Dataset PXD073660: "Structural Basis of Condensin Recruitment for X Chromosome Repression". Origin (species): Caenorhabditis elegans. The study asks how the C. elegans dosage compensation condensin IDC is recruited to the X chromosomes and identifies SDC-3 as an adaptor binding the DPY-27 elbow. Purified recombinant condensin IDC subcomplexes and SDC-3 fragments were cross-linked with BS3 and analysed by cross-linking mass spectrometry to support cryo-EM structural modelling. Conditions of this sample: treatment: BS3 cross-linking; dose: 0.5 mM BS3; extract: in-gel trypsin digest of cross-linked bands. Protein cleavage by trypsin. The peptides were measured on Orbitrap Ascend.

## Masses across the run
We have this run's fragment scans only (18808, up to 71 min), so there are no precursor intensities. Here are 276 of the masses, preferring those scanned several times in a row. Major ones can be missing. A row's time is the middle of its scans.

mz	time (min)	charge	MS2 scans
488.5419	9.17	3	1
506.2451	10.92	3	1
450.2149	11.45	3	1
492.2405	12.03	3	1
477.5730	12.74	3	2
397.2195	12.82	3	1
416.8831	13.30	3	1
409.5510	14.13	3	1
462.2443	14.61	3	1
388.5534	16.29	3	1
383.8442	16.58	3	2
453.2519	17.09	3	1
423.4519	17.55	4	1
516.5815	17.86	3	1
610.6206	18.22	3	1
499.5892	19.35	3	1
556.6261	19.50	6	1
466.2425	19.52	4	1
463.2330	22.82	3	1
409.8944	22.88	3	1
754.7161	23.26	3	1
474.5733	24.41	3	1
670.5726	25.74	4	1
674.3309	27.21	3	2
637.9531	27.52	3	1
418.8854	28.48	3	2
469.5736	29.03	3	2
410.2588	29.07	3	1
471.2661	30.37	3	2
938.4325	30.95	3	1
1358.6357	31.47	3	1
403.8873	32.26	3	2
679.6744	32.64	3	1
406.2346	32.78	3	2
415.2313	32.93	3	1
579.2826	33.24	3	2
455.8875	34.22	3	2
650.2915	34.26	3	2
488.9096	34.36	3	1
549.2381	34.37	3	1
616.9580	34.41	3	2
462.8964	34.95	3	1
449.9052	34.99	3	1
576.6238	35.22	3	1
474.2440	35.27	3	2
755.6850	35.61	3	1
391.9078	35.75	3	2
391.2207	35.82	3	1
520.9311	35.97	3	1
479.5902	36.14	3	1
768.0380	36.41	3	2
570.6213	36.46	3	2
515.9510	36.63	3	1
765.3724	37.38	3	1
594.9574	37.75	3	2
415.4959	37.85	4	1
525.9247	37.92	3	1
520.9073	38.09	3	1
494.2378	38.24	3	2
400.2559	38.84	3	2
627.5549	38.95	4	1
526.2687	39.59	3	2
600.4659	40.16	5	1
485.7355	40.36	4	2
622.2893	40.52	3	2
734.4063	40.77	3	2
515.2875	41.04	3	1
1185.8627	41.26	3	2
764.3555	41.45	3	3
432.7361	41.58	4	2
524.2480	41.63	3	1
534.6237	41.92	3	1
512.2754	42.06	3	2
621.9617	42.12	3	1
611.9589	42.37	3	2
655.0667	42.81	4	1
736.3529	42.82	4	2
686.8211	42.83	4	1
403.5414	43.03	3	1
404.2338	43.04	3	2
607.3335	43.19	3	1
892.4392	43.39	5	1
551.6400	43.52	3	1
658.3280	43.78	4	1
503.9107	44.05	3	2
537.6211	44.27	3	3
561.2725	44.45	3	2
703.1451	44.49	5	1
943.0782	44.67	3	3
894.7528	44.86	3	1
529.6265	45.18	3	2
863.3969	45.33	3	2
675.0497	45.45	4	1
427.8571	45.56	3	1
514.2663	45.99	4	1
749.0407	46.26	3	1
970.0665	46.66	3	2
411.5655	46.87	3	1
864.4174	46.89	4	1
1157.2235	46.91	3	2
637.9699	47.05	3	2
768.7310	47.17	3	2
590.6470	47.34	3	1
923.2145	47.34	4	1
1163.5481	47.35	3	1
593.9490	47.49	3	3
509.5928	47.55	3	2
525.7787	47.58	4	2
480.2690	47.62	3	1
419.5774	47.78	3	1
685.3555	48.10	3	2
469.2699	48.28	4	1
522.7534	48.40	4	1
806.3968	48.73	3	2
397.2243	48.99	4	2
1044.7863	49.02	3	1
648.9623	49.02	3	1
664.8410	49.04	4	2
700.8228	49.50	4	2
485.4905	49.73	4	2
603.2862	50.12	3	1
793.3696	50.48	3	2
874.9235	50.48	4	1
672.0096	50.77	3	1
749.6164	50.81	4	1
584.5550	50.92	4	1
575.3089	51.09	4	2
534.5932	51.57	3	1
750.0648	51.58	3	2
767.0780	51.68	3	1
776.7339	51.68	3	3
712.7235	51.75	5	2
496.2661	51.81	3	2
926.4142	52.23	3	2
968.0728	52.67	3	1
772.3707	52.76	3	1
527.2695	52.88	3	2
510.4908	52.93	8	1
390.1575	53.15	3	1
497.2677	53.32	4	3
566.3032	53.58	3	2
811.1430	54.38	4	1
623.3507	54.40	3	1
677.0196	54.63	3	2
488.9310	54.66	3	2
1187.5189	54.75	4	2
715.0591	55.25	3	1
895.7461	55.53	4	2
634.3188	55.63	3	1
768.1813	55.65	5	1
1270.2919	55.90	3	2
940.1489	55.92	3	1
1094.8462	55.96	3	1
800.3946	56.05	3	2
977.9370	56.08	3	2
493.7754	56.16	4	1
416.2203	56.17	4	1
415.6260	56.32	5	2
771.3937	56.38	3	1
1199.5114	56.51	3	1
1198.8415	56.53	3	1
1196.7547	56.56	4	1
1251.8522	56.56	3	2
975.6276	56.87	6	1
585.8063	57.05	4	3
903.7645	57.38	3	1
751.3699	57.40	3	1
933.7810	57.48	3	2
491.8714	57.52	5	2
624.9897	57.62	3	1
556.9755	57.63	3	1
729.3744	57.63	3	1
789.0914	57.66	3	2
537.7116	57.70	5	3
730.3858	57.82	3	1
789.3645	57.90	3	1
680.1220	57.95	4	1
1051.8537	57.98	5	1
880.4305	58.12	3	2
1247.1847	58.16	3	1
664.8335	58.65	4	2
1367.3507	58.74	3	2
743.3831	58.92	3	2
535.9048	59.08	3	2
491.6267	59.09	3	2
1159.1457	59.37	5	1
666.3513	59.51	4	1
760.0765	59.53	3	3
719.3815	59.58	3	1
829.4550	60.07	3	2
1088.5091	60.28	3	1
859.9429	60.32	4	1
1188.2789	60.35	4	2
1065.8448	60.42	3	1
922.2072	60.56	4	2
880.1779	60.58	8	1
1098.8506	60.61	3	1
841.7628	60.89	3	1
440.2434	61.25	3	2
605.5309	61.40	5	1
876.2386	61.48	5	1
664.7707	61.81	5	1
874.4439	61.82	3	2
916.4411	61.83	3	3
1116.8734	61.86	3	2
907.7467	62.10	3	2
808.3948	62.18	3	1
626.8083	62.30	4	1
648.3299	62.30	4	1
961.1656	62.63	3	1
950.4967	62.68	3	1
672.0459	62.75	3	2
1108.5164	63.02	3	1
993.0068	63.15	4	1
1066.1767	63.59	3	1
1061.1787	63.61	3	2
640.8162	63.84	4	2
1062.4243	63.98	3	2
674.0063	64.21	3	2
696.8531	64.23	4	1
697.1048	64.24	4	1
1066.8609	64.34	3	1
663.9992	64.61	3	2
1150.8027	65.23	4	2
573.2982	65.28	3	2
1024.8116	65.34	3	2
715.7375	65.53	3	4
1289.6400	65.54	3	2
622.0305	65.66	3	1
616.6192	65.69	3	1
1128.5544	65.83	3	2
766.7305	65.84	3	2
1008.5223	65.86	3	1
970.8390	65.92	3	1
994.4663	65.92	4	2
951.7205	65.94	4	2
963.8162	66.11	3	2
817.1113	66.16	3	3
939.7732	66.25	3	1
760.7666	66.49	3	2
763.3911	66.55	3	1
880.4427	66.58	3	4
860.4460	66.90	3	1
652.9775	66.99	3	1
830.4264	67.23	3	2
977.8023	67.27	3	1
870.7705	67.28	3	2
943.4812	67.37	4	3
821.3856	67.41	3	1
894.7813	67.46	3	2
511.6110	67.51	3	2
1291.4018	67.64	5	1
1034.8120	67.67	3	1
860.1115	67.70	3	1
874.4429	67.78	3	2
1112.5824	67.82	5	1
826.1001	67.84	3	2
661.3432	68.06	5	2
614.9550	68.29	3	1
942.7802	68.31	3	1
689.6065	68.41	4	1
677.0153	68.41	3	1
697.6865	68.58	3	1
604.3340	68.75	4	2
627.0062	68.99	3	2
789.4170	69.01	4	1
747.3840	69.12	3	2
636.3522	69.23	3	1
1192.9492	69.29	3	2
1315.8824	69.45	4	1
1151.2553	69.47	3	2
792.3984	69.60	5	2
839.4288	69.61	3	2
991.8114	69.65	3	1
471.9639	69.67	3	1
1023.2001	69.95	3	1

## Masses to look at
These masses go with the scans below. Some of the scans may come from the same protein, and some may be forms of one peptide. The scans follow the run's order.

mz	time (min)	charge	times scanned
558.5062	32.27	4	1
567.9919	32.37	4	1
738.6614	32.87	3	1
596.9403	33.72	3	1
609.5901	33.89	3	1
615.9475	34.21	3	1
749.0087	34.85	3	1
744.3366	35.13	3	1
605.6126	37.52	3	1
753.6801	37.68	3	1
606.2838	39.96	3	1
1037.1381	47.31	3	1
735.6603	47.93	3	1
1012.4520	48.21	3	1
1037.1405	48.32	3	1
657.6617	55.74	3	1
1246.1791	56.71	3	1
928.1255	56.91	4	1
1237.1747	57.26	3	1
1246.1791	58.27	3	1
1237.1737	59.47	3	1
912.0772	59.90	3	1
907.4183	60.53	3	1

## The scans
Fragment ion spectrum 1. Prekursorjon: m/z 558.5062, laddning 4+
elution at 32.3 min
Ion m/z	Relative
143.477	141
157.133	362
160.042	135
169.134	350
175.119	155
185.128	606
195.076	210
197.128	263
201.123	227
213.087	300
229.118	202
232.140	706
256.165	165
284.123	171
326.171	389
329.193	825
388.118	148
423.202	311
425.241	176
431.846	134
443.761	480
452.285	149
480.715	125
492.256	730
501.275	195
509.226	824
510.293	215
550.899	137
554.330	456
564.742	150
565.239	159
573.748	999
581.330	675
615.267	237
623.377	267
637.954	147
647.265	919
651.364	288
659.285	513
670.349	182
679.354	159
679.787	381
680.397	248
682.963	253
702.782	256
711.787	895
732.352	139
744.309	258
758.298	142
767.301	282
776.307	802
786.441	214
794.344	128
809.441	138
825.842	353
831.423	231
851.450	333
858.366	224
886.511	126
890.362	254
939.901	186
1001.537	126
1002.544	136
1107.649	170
Candidate: LAAPVEVEEM[+15.9949]EGDNNRNDGR - confident
Protein: Condensin complex subunit dpy-26 (dpy-26, G5EGE9)
Fragment assignments:
175.119: y1
232.140: y2
423.202: y7++
480.715: y8++
509.226: y9++
573.748: y10++
647.265: y11++
431.846: y11+++
711.787: y12++
776.307: y13++
825.842: y14++
550.899: y14+++
890.362: y15++
939.901: y16++
659.285: y17+++
682.963: y18+++
185.128: b2
256.165: b3
452.285: b5
581.330: b6
680.397: b7
809.441: b8
564.742: y10-H2O++
565.239: y10-NH3++
615.267: y11-CH4SO++
679.787: y12-CH4SO++
702.782: y12-H2O++
744.309: y13-CH4SO++
767.301: y13-H2O++
858.366: y15-CH4SO++
157.133: a2
169.134: int PV-CO
197.128: int PV
201.123: int VE-CO
229.118: int VE
326.171: int PVE
425.241: int PVEV

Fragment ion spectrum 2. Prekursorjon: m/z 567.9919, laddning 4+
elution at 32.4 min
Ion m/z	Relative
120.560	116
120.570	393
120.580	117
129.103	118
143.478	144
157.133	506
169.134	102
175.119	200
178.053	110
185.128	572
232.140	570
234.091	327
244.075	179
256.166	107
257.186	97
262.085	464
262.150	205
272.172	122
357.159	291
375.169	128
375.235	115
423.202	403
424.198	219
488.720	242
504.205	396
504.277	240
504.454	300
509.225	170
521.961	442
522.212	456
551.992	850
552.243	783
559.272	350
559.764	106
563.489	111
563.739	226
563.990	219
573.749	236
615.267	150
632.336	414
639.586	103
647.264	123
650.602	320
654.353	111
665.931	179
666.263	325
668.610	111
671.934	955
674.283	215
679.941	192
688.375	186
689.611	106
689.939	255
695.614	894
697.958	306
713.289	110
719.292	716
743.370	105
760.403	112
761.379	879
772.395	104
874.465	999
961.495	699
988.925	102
Against scan 1, this peptide measures about 37.94 Da heavier. Shared peaks include scan 1's b2, b3, y1, y2, y7++, y9++, y10++ and y11++. Shifted by that mass, divided by the ion's charge: scan 1's y17+++ to 671.934, y18+++ to 695.614.
Candidate: LAAPVEVEEM[+15.9949]EGDNNRNDGR + a calcium ion in place of two protons (+37.947 Da) (site open) - probable
Protein: Condensin complex subunit dpy-26 (dpy-26, G5EGE9)
Fragment assignments:
175.119: y1
232.140: y2
423.202: y7++
509.225: y9++
573.749: y10++
647.264: y11++
639.586: y16+++
671.934: y17+++
504.205: y17++++
695.614: y18+++
521.961: y18++++
719.292: y19+++
185.128: b2
256.166: b3
615.267: y11-CH4SO++
157.133: a2
551.992: p-CH4SO++++
563.489: p-H2O++++
563.739: p-NH3++++
504.454: y17++++ 13C
522.212: y18++++ 13C
552.243: p-CH4SO++++ 13C
563.990: p-NH3++++ 13C

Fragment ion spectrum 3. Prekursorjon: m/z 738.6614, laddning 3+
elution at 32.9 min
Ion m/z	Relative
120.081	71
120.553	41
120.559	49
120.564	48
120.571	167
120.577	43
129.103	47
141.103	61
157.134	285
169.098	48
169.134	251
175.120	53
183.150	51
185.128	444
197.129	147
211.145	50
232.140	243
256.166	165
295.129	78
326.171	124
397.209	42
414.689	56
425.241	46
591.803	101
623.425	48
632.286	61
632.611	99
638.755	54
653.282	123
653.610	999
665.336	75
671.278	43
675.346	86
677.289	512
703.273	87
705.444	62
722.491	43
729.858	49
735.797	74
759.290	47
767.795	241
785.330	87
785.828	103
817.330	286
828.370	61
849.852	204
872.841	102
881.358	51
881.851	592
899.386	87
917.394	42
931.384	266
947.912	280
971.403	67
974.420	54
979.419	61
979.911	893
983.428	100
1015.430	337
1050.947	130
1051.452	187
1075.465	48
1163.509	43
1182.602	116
Candidate: LAAPVEVEEM[+15.9949]EGDN[-17.0265]NRNDGR - unlikely; alternatively LAAPVEVEEM[+15.9949]EGDNN[-17.0265]RNDGR - unlikely; alternatively LAAPVEVEEM[+15.9949]EGDNNRN[-17.0265]DGR - unlikely
Protein: Condensin complex subunit dpy-26 (dpy-26, G5EGE9), if the peptide is right
Fragment assignments (first sequence):
175.120: y1
232.140: y2
828.370: y7
414.689: y7++
638.755: y11++
703.273: y12++
767.795: y13++
817.330: y14++
881.851: y15++
931.384: y16++
979.911: y17++
653.610: y17+++
1015.430: y18++
677.289: y18+++
1050.947: y19++
185.128: b2
256.166: b3
671.278: y12-CH4SO++
735.797: y13-CH4SO++
785.330: y14-CH4SO++
849.852: y15-CH4SO++
872.841: y15-H2O++
899.386: y16-CH4SO++
947.912: y17-CH4SO++
971.403: y17-NH3++
983.428: y18-CH4SO++
157.134: a2
141.103: int AP-CO
169.098: int AP
169.134: int PV-CO
197.129: int PV
326.171: int PVE
397.209: int APVE
425.241: int PVEV
785.828: y14-CH4SO++ 13C
1051.452: y19++ 13C

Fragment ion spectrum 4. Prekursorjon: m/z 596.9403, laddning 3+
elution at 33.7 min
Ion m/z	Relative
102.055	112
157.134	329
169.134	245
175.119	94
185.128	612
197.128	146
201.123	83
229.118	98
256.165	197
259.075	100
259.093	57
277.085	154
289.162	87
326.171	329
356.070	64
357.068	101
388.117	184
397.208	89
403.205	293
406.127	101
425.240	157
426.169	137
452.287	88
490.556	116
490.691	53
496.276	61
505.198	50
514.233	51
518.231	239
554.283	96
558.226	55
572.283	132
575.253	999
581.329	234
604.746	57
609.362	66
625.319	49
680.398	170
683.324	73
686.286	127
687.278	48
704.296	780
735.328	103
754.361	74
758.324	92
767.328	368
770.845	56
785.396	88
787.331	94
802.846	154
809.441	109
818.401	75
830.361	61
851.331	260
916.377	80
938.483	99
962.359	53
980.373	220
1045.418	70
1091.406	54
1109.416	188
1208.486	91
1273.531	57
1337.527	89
Relative to scan 1, the neutral mass is about 442.20 Da lighter. Shared peaks include that scan's b2, b3, b5, b6, b7, b8 and y1. Shifted by that mass, divided by the ion's charge: that scan's y11++ to 426.169 (y7++ here), y12++ to 490.691 (y8++ here), y14++ to 604.746 (y10++ here).
Candidate: LAAPVEVEEM[+15.9949]EGDNNR - confident
Protein: Condensin complex subunit dpy-26 (dpy-26, G5EGE9)
Fragment assignments:
175.119: y1
289.162: y2
403.205: y3
518.231: y4
575.253: y5
704.296: y6
851.331: y7
426.169: y7++
980.373: y8
490.691: y8++
1109.416: y9
1208.486: y10
604.746: y10++
1337.527: y11
767.328: y13++
802.846: y14++
185.128: b2
256.165: b3
452.287: b5
581.329: b6
680.398: b7
809.441: b8
938.483: b9
558.226: y5-NH3
686.286: y6-H2O
787.331: y7-CH4SO
916.377: y8-CH4SO
962.359: y8-H2O
1045.418: y9-CH4SO
1091.406: y9-H2O
1273.531: y11-CH4SO
735.328: y13-CH4SO++
758.324: y13-H2O++
770.845: y14-CH4SO++
157.134: a2
169.134: int PV-CO
197.128: int PV
201.123: int VE-CO
229.118: int VE
259.075: int EM[+15.9949]-H2O
259.093: int EE
277.085: int EM[+15.9949]
326.171: int PVE
388.117: int EEM[+15.9949]-H2O
397.208: int APVE
406.127: int EEM[+15.9949]
425.240: int PVEV
505.198: int VEEM[+15.9949]
554.283: int PVEVE
683.324: int PVEVEE
102.055: imm(E)

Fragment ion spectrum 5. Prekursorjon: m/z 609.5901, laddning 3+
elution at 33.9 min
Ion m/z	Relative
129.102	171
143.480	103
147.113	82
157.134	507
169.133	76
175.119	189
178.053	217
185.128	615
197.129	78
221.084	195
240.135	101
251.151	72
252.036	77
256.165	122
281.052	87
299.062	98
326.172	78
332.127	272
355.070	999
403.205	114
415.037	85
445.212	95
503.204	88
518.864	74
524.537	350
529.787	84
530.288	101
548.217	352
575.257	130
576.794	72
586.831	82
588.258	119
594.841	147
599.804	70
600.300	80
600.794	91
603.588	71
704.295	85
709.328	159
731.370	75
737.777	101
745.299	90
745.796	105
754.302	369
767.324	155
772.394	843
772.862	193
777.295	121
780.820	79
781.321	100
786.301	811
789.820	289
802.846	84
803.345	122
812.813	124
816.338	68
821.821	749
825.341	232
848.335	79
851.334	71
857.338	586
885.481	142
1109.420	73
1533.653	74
Relative to scan 4, the neutral mass is about 37.95 Da heavier. Shared peaks include that scan's b2, b3, y1, y3, y5, y6, y7 and y9. Moved by the same mass, divided by the ion's charge: that scan's y13++ to 786.301, y14++ to 821.821.
Candidate: LAAPVEVEEM[+15.9949]EGDNNR with a calcium ion in place of two protons (+37.947 Da); the site is not settled - probable
Protein: Condensin complex subunit dpy-26 (dpy-26, G5EGE9)
Fragment assignments:
175.119: y1
403.205: y3
575.257: y5
704.295: y6
851.334: y7
1109.420: y9
737.777: y12++
786.301: y13++
524.537: y13+++
821.821: y14++
548.217: y14+++
857.338: y15++
185.128: b2
256.165: b3
754.302: y13-CH4SO++
777.295: y13-H2O++
789.820: y14-CH4SO++
812.813: y14-H2O++
825.341: y15-CH4SO++
848.335: y15-H2O++
157.134: a2
588.258: p-CH4SO+++
603.588: p-H2O+++
240.135: int AAP

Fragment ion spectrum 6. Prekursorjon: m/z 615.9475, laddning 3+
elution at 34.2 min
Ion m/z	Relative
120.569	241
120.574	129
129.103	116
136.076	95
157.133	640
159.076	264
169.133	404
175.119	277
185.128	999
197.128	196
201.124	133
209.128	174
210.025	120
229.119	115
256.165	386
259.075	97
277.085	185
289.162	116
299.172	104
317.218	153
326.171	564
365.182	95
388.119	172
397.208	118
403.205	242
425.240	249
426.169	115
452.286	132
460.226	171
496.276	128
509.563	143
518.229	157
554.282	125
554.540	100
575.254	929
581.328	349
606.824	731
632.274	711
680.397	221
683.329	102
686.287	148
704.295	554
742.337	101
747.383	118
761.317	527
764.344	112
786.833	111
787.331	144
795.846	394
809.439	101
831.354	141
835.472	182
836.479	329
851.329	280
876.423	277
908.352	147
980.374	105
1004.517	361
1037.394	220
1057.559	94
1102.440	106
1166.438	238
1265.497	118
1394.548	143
Compared with scan 4, this peptide measures about 57.02 Da heavier. The peaks in common include that scan's y1, y2, y3, y4, y5, y6, y7 and y7++. Shifted by that mass, divided by the ion's charge: scan 4's y8 to 1037.394, y9 to 1166.438, y10 to 1265.497, y11 to 1394.548, y14++ to 831.354.
Candidate: LAAPVEVEE[+57.0215]M[+15.9949]EGDNNR - likely
Protein: Condensin complex subunit dpy-26 (dpy-26, G5EGE9), if the peptide is right
Fragment assignments:
175.119: y1
289.162: y2
403.205: y3
518.229: y4
575.254: y5
704.295: y6
851.329: y7
426.169: y7++
1037.394: y8
1166.438: y9
1265.497: y10
1394.548: y11
831.354: y14++
185.128: b2
256.165: b3
452.286: b5
581.328: b6
680.397: b7
809.439: b8
686.287: y6-H2O
1102.440: y9-CH4SO
786.833: y13-H2O++
787.331: y13-NH3++
157.133: a2
169.133: int PV-CO
197.128: int PV
201.124: int VE-CO
229.119: int VE
259.075: int M[+15.9949]E-H2O
277.085: int M[+15.9949]E
326.171: int PVE
397.208: int APVE
425.240: int PVEV
554.282: int PVEVE

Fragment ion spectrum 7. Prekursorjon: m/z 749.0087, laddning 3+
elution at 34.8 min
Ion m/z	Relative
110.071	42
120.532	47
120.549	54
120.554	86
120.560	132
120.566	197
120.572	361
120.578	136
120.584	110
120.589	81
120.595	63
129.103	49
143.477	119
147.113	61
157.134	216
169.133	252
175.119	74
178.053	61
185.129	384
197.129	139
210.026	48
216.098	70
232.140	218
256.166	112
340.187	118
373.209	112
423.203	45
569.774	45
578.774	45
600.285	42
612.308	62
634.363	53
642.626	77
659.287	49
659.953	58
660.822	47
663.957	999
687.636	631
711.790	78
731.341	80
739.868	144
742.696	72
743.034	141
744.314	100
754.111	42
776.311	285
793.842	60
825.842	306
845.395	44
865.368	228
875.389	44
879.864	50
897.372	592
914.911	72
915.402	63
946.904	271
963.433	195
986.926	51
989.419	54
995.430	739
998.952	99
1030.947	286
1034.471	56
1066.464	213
Against scan 1, the neutral mass is about 14.01 Da heavier. Shared peaks include that scan's b2, b3, y1, y2, y7++, y12++, y13++ and y14++. Moved by the same mass, divided by the ion's charge: scan 1's y15++ to 897.372, y16++ to 946.904, y17+++ to 663.957, y18+++ to 687.636.
Candidate: LAAPVE[+14.0157]VEEM[+15.9949]EGDNNRNDGR - probable
Protein: Condensin complex subunit dpy-26 (dpy-26, G5EGE9)
Fragment assignments:
175.119: y1
232.140: y2
845.395: y7
423.203: y7++
711.790: y12++
776.311: y13++
825.842: y14++
897.372: y15++
946.904: y16++
995.430: y17++
663.957: y17+++
1030.947: y18++
687.636: y18+++
1066.464: y19++
185.129: b2
256.166: b3
600.285: y5-NH3
793.842: y14-CH4SO++
865.368: y15-CH4SO++
914.911: y16-CH4SO++
963.433: y17-CH4SO++
986.926: y17-NH3++
998.952: y18-CH4SO++
1034.471: y19-CH4SO++
157.134: a2
169.133: int PV-CO
197.129: int PV
340.187: int PVE[+14.0157]

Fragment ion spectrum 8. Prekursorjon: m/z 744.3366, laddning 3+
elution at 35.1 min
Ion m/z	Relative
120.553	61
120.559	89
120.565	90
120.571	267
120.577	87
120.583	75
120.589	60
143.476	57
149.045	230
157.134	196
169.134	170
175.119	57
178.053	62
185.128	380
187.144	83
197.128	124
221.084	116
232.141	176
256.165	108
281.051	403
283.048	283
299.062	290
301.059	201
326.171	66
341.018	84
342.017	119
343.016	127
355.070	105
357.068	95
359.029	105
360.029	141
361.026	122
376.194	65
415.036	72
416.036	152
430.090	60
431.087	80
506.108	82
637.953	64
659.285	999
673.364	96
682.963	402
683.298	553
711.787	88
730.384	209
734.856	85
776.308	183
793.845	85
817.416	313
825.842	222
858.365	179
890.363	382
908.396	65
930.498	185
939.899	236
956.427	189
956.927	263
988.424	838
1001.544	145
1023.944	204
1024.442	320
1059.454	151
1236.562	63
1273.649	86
Same neutral mass as scan 1, at another charge, but 3 min later. Shared peaks include scan 1's y2, y12++, y13++, y14++, y15++, y16++, y17+++ and y18+++.
Candidate: LAAPVEVEEM[+15.9949]EGDNNRNDGR - confident
Protein: Condensin complex subunit dpy-26 (dpy-26, G5EGE9)
Fragment assignments:
175.119: y1
232.141: y2
711.787: y12++
776.308: y13++
825.842: y14++
890.363: y15++
939.899: y16++
988.424: y17++
659.285: y17+++
1023.944: y18++
682.963: y18+++
1059.454: y19++
185.128: b2
256.165: b3
793.845: y14-CH4SO++
858.365: y15-CH4SO++
956.427: y17-CH4SO++
157.134: a2
326.171: int PVE
683.298: y18+++ 13C
956.927: y17-CH4SO++ 13C
1024.442: y18++ 13C

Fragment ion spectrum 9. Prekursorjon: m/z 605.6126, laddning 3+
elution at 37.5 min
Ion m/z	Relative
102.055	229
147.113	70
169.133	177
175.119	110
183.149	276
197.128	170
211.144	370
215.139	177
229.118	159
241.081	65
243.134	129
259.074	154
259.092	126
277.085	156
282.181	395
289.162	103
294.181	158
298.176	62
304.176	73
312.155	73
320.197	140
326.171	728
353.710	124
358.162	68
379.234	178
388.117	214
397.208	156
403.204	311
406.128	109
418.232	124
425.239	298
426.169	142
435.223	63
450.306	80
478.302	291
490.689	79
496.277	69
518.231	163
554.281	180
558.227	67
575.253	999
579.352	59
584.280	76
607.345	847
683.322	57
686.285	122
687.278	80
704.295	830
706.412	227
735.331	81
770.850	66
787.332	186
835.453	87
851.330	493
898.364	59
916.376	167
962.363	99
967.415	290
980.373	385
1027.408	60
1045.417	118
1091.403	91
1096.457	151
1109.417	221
Against scan 4, this peptide measures about 26.02 Da heavier. Shared peaks include scan 4's y4, y5, y6, y7, y7++, y8, y8++ and y9. Shifted by that mass: scan 4's b2 to 211.144, b3 to 282.181, b5 to 478.302, b6 to 607.345, b7 to 706.412.
Candidate: [+26.0157]-LAAPVEVEEM[+15.9949]EGDNNR - probable
Protein: Condensin complex subunit dpy-26 (dpy-26, G5EGE9)
Fragment assignments:
175.119: y1
289.162: y2
403.204: y3
518.231: y4
575.253: y5
704.295: y6
851.330: y7
426.169: y7++
980.373: y8
490.689: y8++
1109.417: y9
211.144: b2
282.181: b3
379.234: b4
478.302: b5
607.345: b6
706.412: b7
835.453: b8
558.227: y5-NH3
686.285: y6-H2O
787.332: y7-CH4SO
916.376: y8-CH4SO
962.363: y8-H2O
1045.417: y9-CH4SO
1091.403: y9-H2O
183.149: a2
450.306: a5
579.352: a6
584.280: p-CH4SO+++
169.133: int PV-CO
197.128: int PV
229.118: int VE
241.081: int EE-H2O
259.074: int EM[+15.9949]-H2O
259.092: int EE
277.085: int EM[+15.9949]
326.171: int PVE
358.162: int EVE
388.117: int EEM[+15.9949]-H2O
397.208: int APVE
406.128: int EEM[+15.9949]
425.239: int PVEV
554.281: int PVEVE
683.322: int PVEVEE
102.055: imm(E)

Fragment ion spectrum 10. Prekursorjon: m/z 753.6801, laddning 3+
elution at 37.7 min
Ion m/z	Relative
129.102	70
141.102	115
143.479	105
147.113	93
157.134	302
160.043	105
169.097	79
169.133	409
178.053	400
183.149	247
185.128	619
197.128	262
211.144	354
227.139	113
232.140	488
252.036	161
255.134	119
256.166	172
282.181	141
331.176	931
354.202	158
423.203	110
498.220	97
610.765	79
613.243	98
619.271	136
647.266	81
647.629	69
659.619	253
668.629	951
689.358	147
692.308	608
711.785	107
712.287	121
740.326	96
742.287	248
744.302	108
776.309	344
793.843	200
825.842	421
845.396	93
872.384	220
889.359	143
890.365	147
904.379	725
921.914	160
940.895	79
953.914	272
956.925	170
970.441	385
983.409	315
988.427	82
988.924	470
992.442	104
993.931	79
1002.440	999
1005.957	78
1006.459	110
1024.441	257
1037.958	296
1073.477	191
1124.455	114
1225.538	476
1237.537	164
Candidate: [+28.0313]-LAAPVEVEEM[+15.9949]EGDNNRNDGR - possible
Protein: Condensin complex subunit dpy-26 (dpy-26, G5EGE9), if the peptide is right
Fragment assignments:
232.140: y2
845.396: y7
423.203: y7++
647.266: y11++
711.785: y12++
776.309: y13++
825.842: y14++
890.365: y15++
988.427: y17++
793.843: y14-CH4SO++
712.287: y12++ 13C

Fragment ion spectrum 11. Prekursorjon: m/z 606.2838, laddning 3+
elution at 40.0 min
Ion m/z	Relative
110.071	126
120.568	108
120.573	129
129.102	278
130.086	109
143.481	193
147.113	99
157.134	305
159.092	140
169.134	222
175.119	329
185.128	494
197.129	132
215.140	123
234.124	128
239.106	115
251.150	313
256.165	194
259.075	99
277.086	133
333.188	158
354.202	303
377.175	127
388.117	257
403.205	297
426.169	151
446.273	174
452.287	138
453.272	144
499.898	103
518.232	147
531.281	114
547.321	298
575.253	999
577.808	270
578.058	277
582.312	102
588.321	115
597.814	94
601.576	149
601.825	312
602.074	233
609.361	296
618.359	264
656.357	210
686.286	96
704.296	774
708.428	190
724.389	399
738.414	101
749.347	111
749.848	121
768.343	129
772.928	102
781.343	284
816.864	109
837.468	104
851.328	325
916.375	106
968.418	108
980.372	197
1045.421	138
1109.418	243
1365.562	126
Relative to scan 4, the neutral mass is about 28.03 Da heavier. Recurring here: that scan's y3, y4, y5, y6, y7, y7++, y8 and y9. Shifted by that mass: scan 4's b6 to 609.361, b7 to 708.428, b8 to 837.468.
Candidate: [+28.0313]-LAAPVEVEEM[+15.9949]EGDNNR - probable
Protein: Condensin complex subunit dpy-26 (dpy-26, G5EGE9)
Fragment assignments:
175.119: y1
403.205: y3
518.232: y4
575.253: y5
704.296: y6
851.328: y7
426.169: y7++
980.372: y8
1109.418: y9
609.361: b6
708.428: b7
837.468: b8
686.286: y6-H2O
916.375: y8-CH4SO
1045.421: y9-CH4SO

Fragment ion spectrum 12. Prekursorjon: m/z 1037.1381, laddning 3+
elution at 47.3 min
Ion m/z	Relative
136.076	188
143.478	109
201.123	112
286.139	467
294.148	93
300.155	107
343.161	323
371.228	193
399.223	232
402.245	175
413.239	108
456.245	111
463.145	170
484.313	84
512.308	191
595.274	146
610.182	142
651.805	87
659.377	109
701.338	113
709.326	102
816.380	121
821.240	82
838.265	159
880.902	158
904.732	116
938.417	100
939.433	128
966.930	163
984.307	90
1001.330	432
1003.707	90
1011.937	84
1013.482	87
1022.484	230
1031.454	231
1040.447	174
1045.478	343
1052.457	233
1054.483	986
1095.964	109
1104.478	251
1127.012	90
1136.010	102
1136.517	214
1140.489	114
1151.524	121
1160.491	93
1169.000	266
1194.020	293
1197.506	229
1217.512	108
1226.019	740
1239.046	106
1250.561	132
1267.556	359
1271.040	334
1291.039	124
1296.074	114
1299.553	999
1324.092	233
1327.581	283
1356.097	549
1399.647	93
Candidate: VADILFNEQM[+15.9949]D[+57.0215]ETEVEERNEQDVQR - likely
Protein: Condensin complex subunit dpy-26 (dpy-26, G5EGE9), if the peptide is right
Fragment assignments:
402.245: y3
651.805: y10++
701.338: y11++
816.380: y13++
880.902: y14++
966.930: y15++
1040.447: y16++
1104.478: y17++
1169.000: y18++
1226.019: y19++
1299.553: y20++
1356.097: y21++
286.139: b3
399.223: b4
512.308: b5
659.377: b6
1095.964: y17-NH3++
1160.491: y18-NH3++
1194.020: y19-CH4SO++
1217.512: y19-NH3++
1267.556: y20-CH4SO++
1291.039: y20-NH3++
1324.092: y21-CH4SO++
371.228: a4
484.313: a5
1031.454: p-NH3+++
300.155: int ADI
343.161: int QDV
413.239: int ADIL

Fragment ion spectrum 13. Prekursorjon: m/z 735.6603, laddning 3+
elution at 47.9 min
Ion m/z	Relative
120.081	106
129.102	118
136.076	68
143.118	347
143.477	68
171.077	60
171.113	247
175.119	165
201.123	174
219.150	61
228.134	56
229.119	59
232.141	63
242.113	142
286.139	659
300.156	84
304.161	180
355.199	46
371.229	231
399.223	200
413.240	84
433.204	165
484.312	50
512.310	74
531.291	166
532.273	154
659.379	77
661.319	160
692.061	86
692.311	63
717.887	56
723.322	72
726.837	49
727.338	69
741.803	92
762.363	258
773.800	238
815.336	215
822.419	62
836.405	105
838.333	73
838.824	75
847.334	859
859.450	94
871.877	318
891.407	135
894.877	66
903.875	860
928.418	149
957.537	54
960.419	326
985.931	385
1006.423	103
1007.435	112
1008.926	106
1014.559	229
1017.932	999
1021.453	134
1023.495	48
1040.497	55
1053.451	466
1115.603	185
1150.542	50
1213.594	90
Candidate: VADILFNEQM[+15.9949]DETEVEER with a sodium ion in place of a proton (+21.982 Da); the site is not settled - probable
Protein: Condensin complex subunit dpy-26 (dpy-26, G5EGE9)
Fragment assignments:
175.119: y1
304.161: y2
433.204: y3
532.273: y4
661.319: y5
762.363: y6
891.407: y7
1006.423: y8
773.800: y12++
847.334: y13++
903.875: y14++
960.419: y15++
1017.932: y16++
1053.451: y17++
171.113: b2
286.139: b3
399.223: b4
512.310: b5
659.379: b6
741.803: y12-CH4SO++
815.336: y13-CH4SO++
838.333: y13-H2O++
838.824: y13-NH3++
871.877: y14-CH4SO++
894.877: y14-H2O++
928.418: y15-CH4SO++
985.931: y16-CH4SO++
1008.926: y16-H2O++
1021.453: y17-CH4SO++
143.118: a2
371.229: a4
484.312: a5
201.123: int DI-CO
229.119: int DI
300.156: int ADI
413.240: int ADIL
120.081: imm(F)
1007.435: y8 13C

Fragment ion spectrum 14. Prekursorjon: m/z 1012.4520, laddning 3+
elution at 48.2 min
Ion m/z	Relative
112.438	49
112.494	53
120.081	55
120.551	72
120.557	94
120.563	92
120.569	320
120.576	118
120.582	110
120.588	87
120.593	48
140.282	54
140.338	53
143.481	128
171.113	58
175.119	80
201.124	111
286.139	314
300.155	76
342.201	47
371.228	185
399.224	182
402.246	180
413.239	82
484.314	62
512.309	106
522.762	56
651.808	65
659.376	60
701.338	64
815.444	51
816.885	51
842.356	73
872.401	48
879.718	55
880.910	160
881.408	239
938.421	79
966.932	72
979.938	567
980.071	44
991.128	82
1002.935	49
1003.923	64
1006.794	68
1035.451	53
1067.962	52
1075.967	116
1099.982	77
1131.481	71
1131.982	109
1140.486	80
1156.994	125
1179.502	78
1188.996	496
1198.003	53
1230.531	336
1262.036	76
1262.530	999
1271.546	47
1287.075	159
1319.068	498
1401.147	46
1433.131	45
Against scan 13, this peptide measures about 830.38 Da heavier. The peaks in common include scan 13's b2, b3, b4, b5, b6 and y1. Moved by the same mass, divided by the ion's charge: that scan's y12++ to 1188.996 (y19++ here), y13++ to 1262.530 (y20++ here), y14++ to 1319.068 (y21++ here), y16++ to 1433.131 (y23++ here).
Candidate: VADILFN[-17.0265]EQM[+15.9949]DETEVEERNEQDVQR - likely
Protein: Condensin complex subunit dpy-26 (dpy-26, G5EGE9), if the peptide is right
Fragment assignments:
175.119: y1
402.246: y3
522.762: y8++
651.808: y10++
701.338: y11++
880.910: y14++
938.421: y15++
1075.967: y17++
1140.486: y18++
1188.996: y19++
1262.530: y20++
1319.068: y21++
1433.131: y23++
171.113: b2
286.139: b3
399.224: b4
512.309: b5
659.376: b6
872.401: y14-NH3++
1002.935: y16-H2O++
1131.982: y18-NH3++
1156.994: y19-CH4SO++
1230.531: y20-CH4SO++
1287.075: y21-CH4SO++
371.228: a4
484.314: a5
991.128: p-CH4SO+++
300.155: int ADI
342.201: int DIL
413.239: int ADIL
120.081: imm(F)
881.408: y14++ 13C

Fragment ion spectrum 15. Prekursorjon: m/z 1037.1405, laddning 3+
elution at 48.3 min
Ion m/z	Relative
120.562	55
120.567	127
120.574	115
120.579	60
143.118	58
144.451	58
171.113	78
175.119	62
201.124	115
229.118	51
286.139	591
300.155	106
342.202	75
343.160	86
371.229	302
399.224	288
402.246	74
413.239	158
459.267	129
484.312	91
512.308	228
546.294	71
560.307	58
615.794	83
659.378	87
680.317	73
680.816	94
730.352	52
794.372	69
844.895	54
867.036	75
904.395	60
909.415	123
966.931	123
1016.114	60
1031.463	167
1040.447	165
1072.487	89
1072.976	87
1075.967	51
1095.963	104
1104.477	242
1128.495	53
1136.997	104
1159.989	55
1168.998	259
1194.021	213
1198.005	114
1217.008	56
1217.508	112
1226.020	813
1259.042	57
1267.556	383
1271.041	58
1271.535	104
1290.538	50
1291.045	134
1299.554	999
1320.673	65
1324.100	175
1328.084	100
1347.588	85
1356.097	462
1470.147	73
Candidate: VADILFNEQM[+15.9949]DETEVEERNEQD[+57.0215]VQR - unlikely; alternatively VADILFNEQM[+15.9949]DETEVEERNE[+57.0215]QDVQR - unlikely; alternatively VADILFNEQM[+15.9949]DETEVEE[+57.0215]RNEQDVQR - unlikely
Protein: Condensin complex subunit dpy-26 (dpy-26, G5EGE9), if the peptide is right
Fragment assignments (first sequence):
175.119: y1
402.246: y3
615.794: y9++
680.317: y10++
794.372: y12++
844.895: y13++
909.415: y14++
966.931: y15++
1040.447: y16++
1104.477: y17++
1168.998: y18++
1226.020: y19++
1299.554: y20++
1356.097: y21++
1470.147: y23++
171.113: b2
286.139: b3
399.224: b4
512.308: b5
659.378: b6
1095.963: y17-NH3++
1136.997: y18-CH4SO++
1159.989: y18-H2O++
1194.021: y19-CH4SO++
1217.008: y19-H2O++
1217.508: y19-NH3++
1267.556: y20-CH4SO++
1290.538: y20-H2O++
1291.045: y20-NH3++
1324.100: y21-CH4SO++
1347.588: y21-NH3++
143.118: a2
371.229: a4
484.312: a5
1031.463: p-NH3+++
201.124: int DI-CO
229.118: int DI
300.155: int ADI
342.202: int DIL
413.239: int ADIL
680.816: y10++ 13C

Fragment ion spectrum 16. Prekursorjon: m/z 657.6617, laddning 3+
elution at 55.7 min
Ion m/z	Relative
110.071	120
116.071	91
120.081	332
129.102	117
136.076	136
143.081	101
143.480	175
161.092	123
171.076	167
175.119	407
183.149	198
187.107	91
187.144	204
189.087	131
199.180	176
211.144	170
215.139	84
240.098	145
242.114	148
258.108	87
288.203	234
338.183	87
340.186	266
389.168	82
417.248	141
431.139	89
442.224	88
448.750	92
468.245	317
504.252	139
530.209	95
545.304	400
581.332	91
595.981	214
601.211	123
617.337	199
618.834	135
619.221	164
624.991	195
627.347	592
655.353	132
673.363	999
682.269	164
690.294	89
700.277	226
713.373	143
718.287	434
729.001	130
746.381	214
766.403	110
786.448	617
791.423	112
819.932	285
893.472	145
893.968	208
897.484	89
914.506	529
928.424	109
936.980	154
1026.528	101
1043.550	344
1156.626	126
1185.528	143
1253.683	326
Candidate: STAEDDVPLEQIQQEIR - confident
Protein: Condensin complex subunit dpy-26 (dpy-26, G5EGE9)
Fragment assignments:
175.119: y1
288.203: y2
417.248: y3
545.304: y4
673.363: y5
786.448: y6
914.506: y7
1043.550: y8
1156.626: y9
1253.683: y10
627.347: y10++
189.087: b2
389.168: b4
619.221: b6
718.287: b7
928.424: b9
1185.528: b11
655.353: y5-H2O
897.484: y7-NH3
448.750: y7-H2O++
1026.528: y8-NH3
618.834: y10-NH3++
171.076: b2-H2O
242.114: b3-H2O
601.211: b6-H2O
700.277: b7-H2O
161.092: a2
690.294: a7
183.149: int PL-CO
211.144: int PL
240.098: int EQ-H2O
258.108: int EQ
340.186: int PLE
431.139: int AEDD
468.245: int PLEQ
581.332: int PLEQI

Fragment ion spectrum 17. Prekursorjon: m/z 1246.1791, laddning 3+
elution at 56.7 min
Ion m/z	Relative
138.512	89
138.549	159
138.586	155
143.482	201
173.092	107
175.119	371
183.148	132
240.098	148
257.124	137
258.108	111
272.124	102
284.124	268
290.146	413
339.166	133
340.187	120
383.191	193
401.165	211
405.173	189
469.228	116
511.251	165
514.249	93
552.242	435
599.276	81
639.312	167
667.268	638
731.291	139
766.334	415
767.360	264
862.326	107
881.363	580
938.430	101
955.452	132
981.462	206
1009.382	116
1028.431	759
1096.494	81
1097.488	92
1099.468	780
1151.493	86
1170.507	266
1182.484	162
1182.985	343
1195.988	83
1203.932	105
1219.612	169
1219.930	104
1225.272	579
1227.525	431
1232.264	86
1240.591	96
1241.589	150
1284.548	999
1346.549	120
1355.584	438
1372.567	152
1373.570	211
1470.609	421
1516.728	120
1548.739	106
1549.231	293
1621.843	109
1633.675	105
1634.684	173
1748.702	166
Candidate: unidentified

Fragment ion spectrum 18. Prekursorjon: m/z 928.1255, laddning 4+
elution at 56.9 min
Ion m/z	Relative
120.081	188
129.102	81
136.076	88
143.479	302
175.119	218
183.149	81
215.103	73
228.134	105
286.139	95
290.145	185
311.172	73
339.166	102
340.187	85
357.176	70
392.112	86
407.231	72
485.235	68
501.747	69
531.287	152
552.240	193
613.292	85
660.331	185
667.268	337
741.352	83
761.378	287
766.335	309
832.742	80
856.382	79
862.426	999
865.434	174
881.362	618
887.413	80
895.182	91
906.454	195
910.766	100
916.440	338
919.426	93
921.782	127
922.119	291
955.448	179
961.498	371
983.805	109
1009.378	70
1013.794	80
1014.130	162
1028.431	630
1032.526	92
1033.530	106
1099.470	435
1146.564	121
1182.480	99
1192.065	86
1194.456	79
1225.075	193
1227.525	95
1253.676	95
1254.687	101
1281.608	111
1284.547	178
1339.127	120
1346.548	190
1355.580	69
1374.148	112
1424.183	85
Candidate: EQVQQQDVDM[+15.9949]EPIEEM[+15.9949]DYDAGGAAFDVDFDDR - probable
Protein: Condensin complex subunit dpy-26 (dpy-26, G5EGE9)
Fragment assignments:
175.119: y1
290.145: y2
552.240: y4
667.268: y5
766.335: y6
881.362: y7
1028.431: y8
1099.470: y9
1227.525: y11
1284.547: y12
1355.580: y13
1182.480: y21++
357.176: b3
485.235: b4
613.292: b5
741.352: b6
856.382: b7
955.448: b8
1346.548: b11
339.166: b3-H2O
215.103: int DV
228.134: int QV
340.187: int EPI
392.112: int DM[+15.9949]E
120.081: imm(F)
136.076: imm(Y)

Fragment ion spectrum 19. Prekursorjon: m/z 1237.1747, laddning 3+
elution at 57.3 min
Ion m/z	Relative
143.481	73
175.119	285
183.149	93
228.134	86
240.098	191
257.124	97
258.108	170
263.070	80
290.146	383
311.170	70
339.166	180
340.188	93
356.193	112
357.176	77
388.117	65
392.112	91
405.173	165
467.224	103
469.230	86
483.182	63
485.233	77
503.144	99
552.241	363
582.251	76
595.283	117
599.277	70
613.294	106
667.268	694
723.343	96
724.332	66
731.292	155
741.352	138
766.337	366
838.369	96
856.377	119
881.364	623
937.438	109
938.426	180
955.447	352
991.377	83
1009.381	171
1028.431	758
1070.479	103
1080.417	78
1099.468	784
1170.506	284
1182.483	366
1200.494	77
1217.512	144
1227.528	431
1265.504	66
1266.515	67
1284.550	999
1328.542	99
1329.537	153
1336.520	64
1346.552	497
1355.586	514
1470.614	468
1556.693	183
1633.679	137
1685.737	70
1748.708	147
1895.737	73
The same neutral mass as scan 18, in a different charge state and at about the same time. Recurring here: scan 18's y6, y7, y8, y9, y11, y12, y13 and y21++.
Candidate: EQVQQQDVDM[+15.9949]EPIEEM[+15.9949]DYDAGGAAFDVDFDDR - confident
Protein: Condensin complex subunit dpy-26 (dpy-26, G5EGE9)
Fragment assignments:
175.119: y1
290.146: y2
405.173: y3
552.241: y4
667.268: y5
766.337: y6
881.364: y7
1028.431: y8
1099.468: y9
1170.506: y10
1227.528: y11
1284.550: y12
1355.586: y13
1470.614: y14
1633.679: y15
1748.708: y16
1895.737: y17
1182.483: y21++
258.108: b2
357.176: b3
485.233: b4
613.294: b5
741.352: b6
856.377: b7
955.447: b8
1070.479: b9
1217.512: b10
1346.552: b11
1556.693: b13
1685.737: b14
240.098: b2-H2O
339.166: b3-H2O
467.224: b4-H2O
595.283: b5-H2O
723.343: b6-H2O
724.332: b6-NH3
838.369: b7-H2O
937.438: b8-H2O
938.426: b8-NH3
1200.494: b10-NH3
1328.542: b11-H2O
1329.537: b11-NH3
228.134: int QV
257.124: int QQ
263.070: int DM[+15.9949]
340.188: int EPI
356.193: int QVQ
392.112: int DM[+15.9949]E
469.230: int EPIE
731.292: int PIEEM[+15.9949]D

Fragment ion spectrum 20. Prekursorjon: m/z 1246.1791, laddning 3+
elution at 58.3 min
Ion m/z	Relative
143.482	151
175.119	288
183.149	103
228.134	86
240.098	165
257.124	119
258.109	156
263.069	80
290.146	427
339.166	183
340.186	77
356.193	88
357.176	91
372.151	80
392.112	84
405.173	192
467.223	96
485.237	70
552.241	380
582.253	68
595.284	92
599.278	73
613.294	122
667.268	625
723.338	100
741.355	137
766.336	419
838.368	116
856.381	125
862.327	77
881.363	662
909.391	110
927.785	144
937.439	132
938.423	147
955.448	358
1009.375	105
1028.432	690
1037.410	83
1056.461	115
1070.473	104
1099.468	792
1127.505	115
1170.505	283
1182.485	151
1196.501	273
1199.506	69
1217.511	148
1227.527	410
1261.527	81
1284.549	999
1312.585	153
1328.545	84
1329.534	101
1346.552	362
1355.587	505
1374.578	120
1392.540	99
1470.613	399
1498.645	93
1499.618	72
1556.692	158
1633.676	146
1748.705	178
Candidate: unidentified

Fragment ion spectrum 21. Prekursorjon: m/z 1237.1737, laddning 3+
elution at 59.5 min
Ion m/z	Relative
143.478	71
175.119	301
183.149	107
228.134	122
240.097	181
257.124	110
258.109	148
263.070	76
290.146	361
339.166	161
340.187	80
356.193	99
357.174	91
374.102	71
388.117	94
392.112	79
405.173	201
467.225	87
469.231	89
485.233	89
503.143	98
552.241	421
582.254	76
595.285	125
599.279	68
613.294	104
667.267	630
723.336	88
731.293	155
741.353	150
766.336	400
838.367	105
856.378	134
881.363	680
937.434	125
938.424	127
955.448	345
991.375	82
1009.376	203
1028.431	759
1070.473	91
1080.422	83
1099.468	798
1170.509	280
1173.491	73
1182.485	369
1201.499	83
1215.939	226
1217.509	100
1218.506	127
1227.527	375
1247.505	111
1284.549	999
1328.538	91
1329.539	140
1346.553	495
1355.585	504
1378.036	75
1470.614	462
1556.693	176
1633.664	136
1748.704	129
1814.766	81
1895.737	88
Same precursor as scan 19, but 2 min later. Recurring here: scan 19's y11, y12, y13, y14, y15, y16, y17 and y21++.
Candidate: EQVQQQDVDM[+15.9949]EPIEEM[+15.9949]DYDAGGAAFDVDFDDR - confident
Protein: Condensin complex subunit dpy-26 (dpy-26, G5EGE9)
Fragment assignments:
175.119: y1
290.146: y2
405.173: y3
552.241: y4
667.267: y5
766.336: y6
881.363: y7
1028.431: y8
1099.468: y9
1170.509: y10
1227.527: y11
1284.549: y12
1355.585: y13
1470.614: y14
1633.664: y15
1748.704: y16
1895.737: y17
1182.485: y21++
1378.036: y24++
258.109: b2
357.174: b3
485.233: b4
613.294: b5
741.353: b6
856.378: b7
955.448: b8
1070.473: b9
1217.509: b10
1346.553: b11
1556.693: b13
1814.766: b15
240.097: b2-H2O
339.166: b3-H2O
467.225: b4-H2O
595.285: b5-H2O
723.336: b6-H2O
838.367: b7-H2O
937.434: b8-H2O
938.424: b8-NH3
1328.538: b11-H2O
228.134: int QV
257.124: int QQ
263.070: int DM[+15.9949]
340.187: int EPI
356.193: int QVQ
374.102: int DM[+15.9949]E-H2O
392.112: int DM[+15.9949]E
469.231: int EPIE
731.293: int PIEEM[+15.9949]D
1218.506: b10 13C
1329.539: b11-H2O 13C

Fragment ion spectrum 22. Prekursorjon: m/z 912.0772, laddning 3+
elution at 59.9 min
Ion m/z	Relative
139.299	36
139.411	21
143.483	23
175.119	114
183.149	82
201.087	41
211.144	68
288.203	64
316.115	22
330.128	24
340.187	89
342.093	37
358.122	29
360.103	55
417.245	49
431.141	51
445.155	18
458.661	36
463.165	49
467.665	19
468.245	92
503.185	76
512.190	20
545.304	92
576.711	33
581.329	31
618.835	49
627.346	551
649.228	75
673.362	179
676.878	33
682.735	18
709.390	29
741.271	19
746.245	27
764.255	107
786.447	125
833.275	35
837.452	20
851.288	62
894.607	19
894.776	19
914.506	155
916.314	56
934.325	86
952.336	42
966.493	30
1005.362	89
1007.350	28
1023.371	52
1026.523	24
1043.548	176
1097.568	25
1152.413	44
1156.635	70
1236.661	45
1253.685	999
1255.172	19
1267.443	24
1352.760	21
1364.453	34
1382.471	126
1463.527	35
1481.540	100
Candidate: [+42.0106]-M[+15.9949]WSGEDSTAEDDVPLEQIQQEIR - possible; alternatively [+42.0106]-MW[+15.9949]SGEDSTAEDDVPLEQIQQEIR - unlikely
Protein: Condensin complex subunit dpy-26 (dpy-26, G5EGE9), if the peptide is right
Fragment assignments (first sequence):
175.119: y1
288.203: y2
417.245: y3
545.304: y4
673.362: y5
786.447: y6
914.506: y7
1043.548: y8
1156.635: y9
1253.685: y10
627.346: y10++
1352.760: y11
676.878: y11++
463.165: b3
649.228: b5
764.255: b6
851.288: b7
952.336: b8
1023.371: b9
1152.413: b10
1267.443: b11
1382.471: b12
1481.540: b13
1026.523: y8-NH3
1236.661: y10-NH3
618.835: y10-NH3++
358.122: b2-H2O
445.155: b3-H2O
746.245: b6-H2O
833.275: b7-H2O
934.325: b8-H2O
1005.362: b9-H2O
1364.453: b12-H2O
1463.527: b13-H2O
183.149: int PL-CO
201.087: int AE
211.144: int PL
316.115: int AED
330.128: int DDV
340.187: int PLE
342.093: int EDD-H2O
360.103: int EDD
431.141: int AEDD
468.245: int PLEQ
581.329: int PLEQI
709.390: int PLEQIQ

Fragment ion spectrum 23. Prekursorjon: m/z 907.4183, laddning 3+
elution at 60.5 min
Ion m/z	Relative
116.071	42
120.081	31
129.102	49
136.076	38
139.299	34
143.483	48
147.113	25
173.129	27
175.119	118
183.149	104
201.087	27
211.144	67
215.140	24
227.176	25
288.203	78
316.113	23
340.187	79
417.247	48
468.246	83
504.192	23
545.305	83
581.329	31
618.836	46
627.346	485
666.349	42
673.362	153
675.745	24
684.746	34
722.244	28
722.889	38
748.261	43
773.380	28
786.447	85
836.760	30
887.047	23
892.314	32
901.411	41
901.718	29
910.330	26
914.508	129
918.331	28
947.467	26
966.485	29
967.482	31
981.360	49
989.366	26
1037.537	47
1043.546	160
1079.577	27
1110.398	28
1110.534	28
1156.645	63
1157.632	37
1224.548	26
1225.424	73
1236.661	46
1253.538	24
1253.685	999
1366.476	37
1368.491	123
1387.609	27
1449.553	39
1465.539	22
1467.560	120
Relative to scan 16, the neutral mass is about 749.27 Da heavier. Shared peaks include that scan's y3, y4, y5, y6, y7, y8, y10 and y10++. Shifted by that mass: scan 16's b6 to 1368.491 (b12 here), b7 to 1467.560 (b13 here).
Candidate: [+28.0313]-M[+15.9949]WSGEDSTAEDDVPLEQIQQEIR - likely; alternatively [+28.0313]-MW[+15.9949]SGEDSTAEDDVPLEQIQQEIR - unlikely
Protein: Condensin complex subunit dpy-26 (dpy-26, G5EGE9)
Fragment assignments (first sequence):
175.119: y1
288.203: y2
417.247: y3
545.305: y4
673.362: y5
786.447: y6
914.508: y7
1043.546: y8
1253.685: y10
627.346: y10++
1368.491: b12
1467.560: b13
1236.661: y10-NH3
618.836: y10-NH3++
1449.553: b13-H2O
901.411: p-H2O+++
183.149: int PL-CO
201.087: int AE
211.144: int PL
316.113: int AED
340.187: int PLE
468.246: int PLEQ
581.329: int PLEQI

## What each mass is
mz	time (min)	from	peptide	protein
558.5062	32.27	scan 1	LAAPVEVEEM[+15.9949]EGDNNRNDGR	dpy-26
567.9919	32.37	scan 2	LAAPVEVEEM[+15.9949]EGDNNRNDGR plus a calcium ion in place of two protons (+37.947 Da), site not determined	dpy-26
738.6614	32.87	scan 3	LAAPVEVEEM[+15.9949]EGDN[-17.0265]NRNDGR (only a guess)	dpy-26, if the peptide is right
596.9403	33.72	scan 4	LAAPVEVEEM[+15.9949]EGDNNR	dpy-26
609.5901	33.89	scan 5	LAAPVEVEEM[+15.9949]EGDNNR, carrying a calcium ion in place of two protons (+37.947 Da) at an undetermined site	dpy-26
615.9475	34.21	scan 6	LAAPVEVEE[+57.0215]M[+15.9949]EGDNNR (uncertain)	dpy-26, if the peptide is right
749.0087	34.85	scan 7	LAAPVE[+14.0157]VEEM[+15.9949]EGDNNRNDGR	dpy-26
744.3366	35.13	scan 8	LAAPVEVEEM[+15.9949]EGDNNRNDGR	dpy-26
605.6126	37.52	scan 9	[+26.0157]-LAAPVEVEEM[+15.9949]EGDNNR	dpy-26
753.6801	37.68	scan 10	[+28.0313]-LAAPVEVEEM[+15.9949]EGDNNRNDGR (only a guess)	dpy-26, if the peptide is right
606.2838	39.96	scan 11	[+28.0313]-LAAPVEVEEM[+15.9949]EGDNNR	dpy-26
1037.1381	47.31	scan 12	VADILFNEQM[+15.9949]D[+57.0215]ETEVEERNEQDVQR (uncertain)	dpy-26, if the peptide is right
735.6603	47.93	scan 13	VADILFNEQM[+15.9949]DETEVEER with a sodium ion in place of a proton (+21.982 Da) (unlocalised)	dpy-26
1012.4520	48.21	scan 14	VADILFN[-17.0265]EQM[+15.9949]DETEVEERNEQDVQR (uncertain)	dpy-26, if the peptide is right
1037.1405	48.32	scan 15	VADILFNEQM[+15.9949]DETEVEERNEQD[+57.0215]VQR (only a guess)	dpy-26, if the peptide is right
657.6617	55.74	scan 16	STAEDDVPLEQIQQEIR	dpy-26
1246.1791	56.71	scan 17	unassigned	-
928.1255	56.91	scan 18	EQVQQQDVDM[+15.9949]EPIEEM[+15.9949]DYDAGGAAFDVDFDDR	dpy-26
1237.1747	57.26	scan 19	EQVQQQDVDM[+15.9949]EPIEEM[+15.9949]DYDAGGAAFDVDFDDR	dpy-26
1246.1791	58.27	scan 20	unassigned	-
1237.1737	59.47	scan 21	EQVQQQDVDM[+15.9949]EPIEEM[+15.9949]DYDAGGAAFDVDFDDR	dpy-26
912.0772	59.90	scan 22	[+42.0106]-M[+15.9949]WSGEDSTAEDDVPLEQIQQEIR (only a guess)	dpy-26, if the peptide is right
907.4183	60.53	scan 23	[+28.0313]-M[+15.9949]WSGEDSTAEDDVPLEQIQQEIR (site uncertain)	dpy-26

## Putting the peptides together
- Scans 1, 2, 4, 5, 7, 8, 9, 11, 13, 16, 18, 19, 21 and 23: 6 peptides of Condensin complex subunit dpy-26 (dpy-26, G5EGE9). These scans cover residues 610-702 of its 1263 residues. Scans 3, 6, 10, 12, 14, 15 and 22 may belong here too.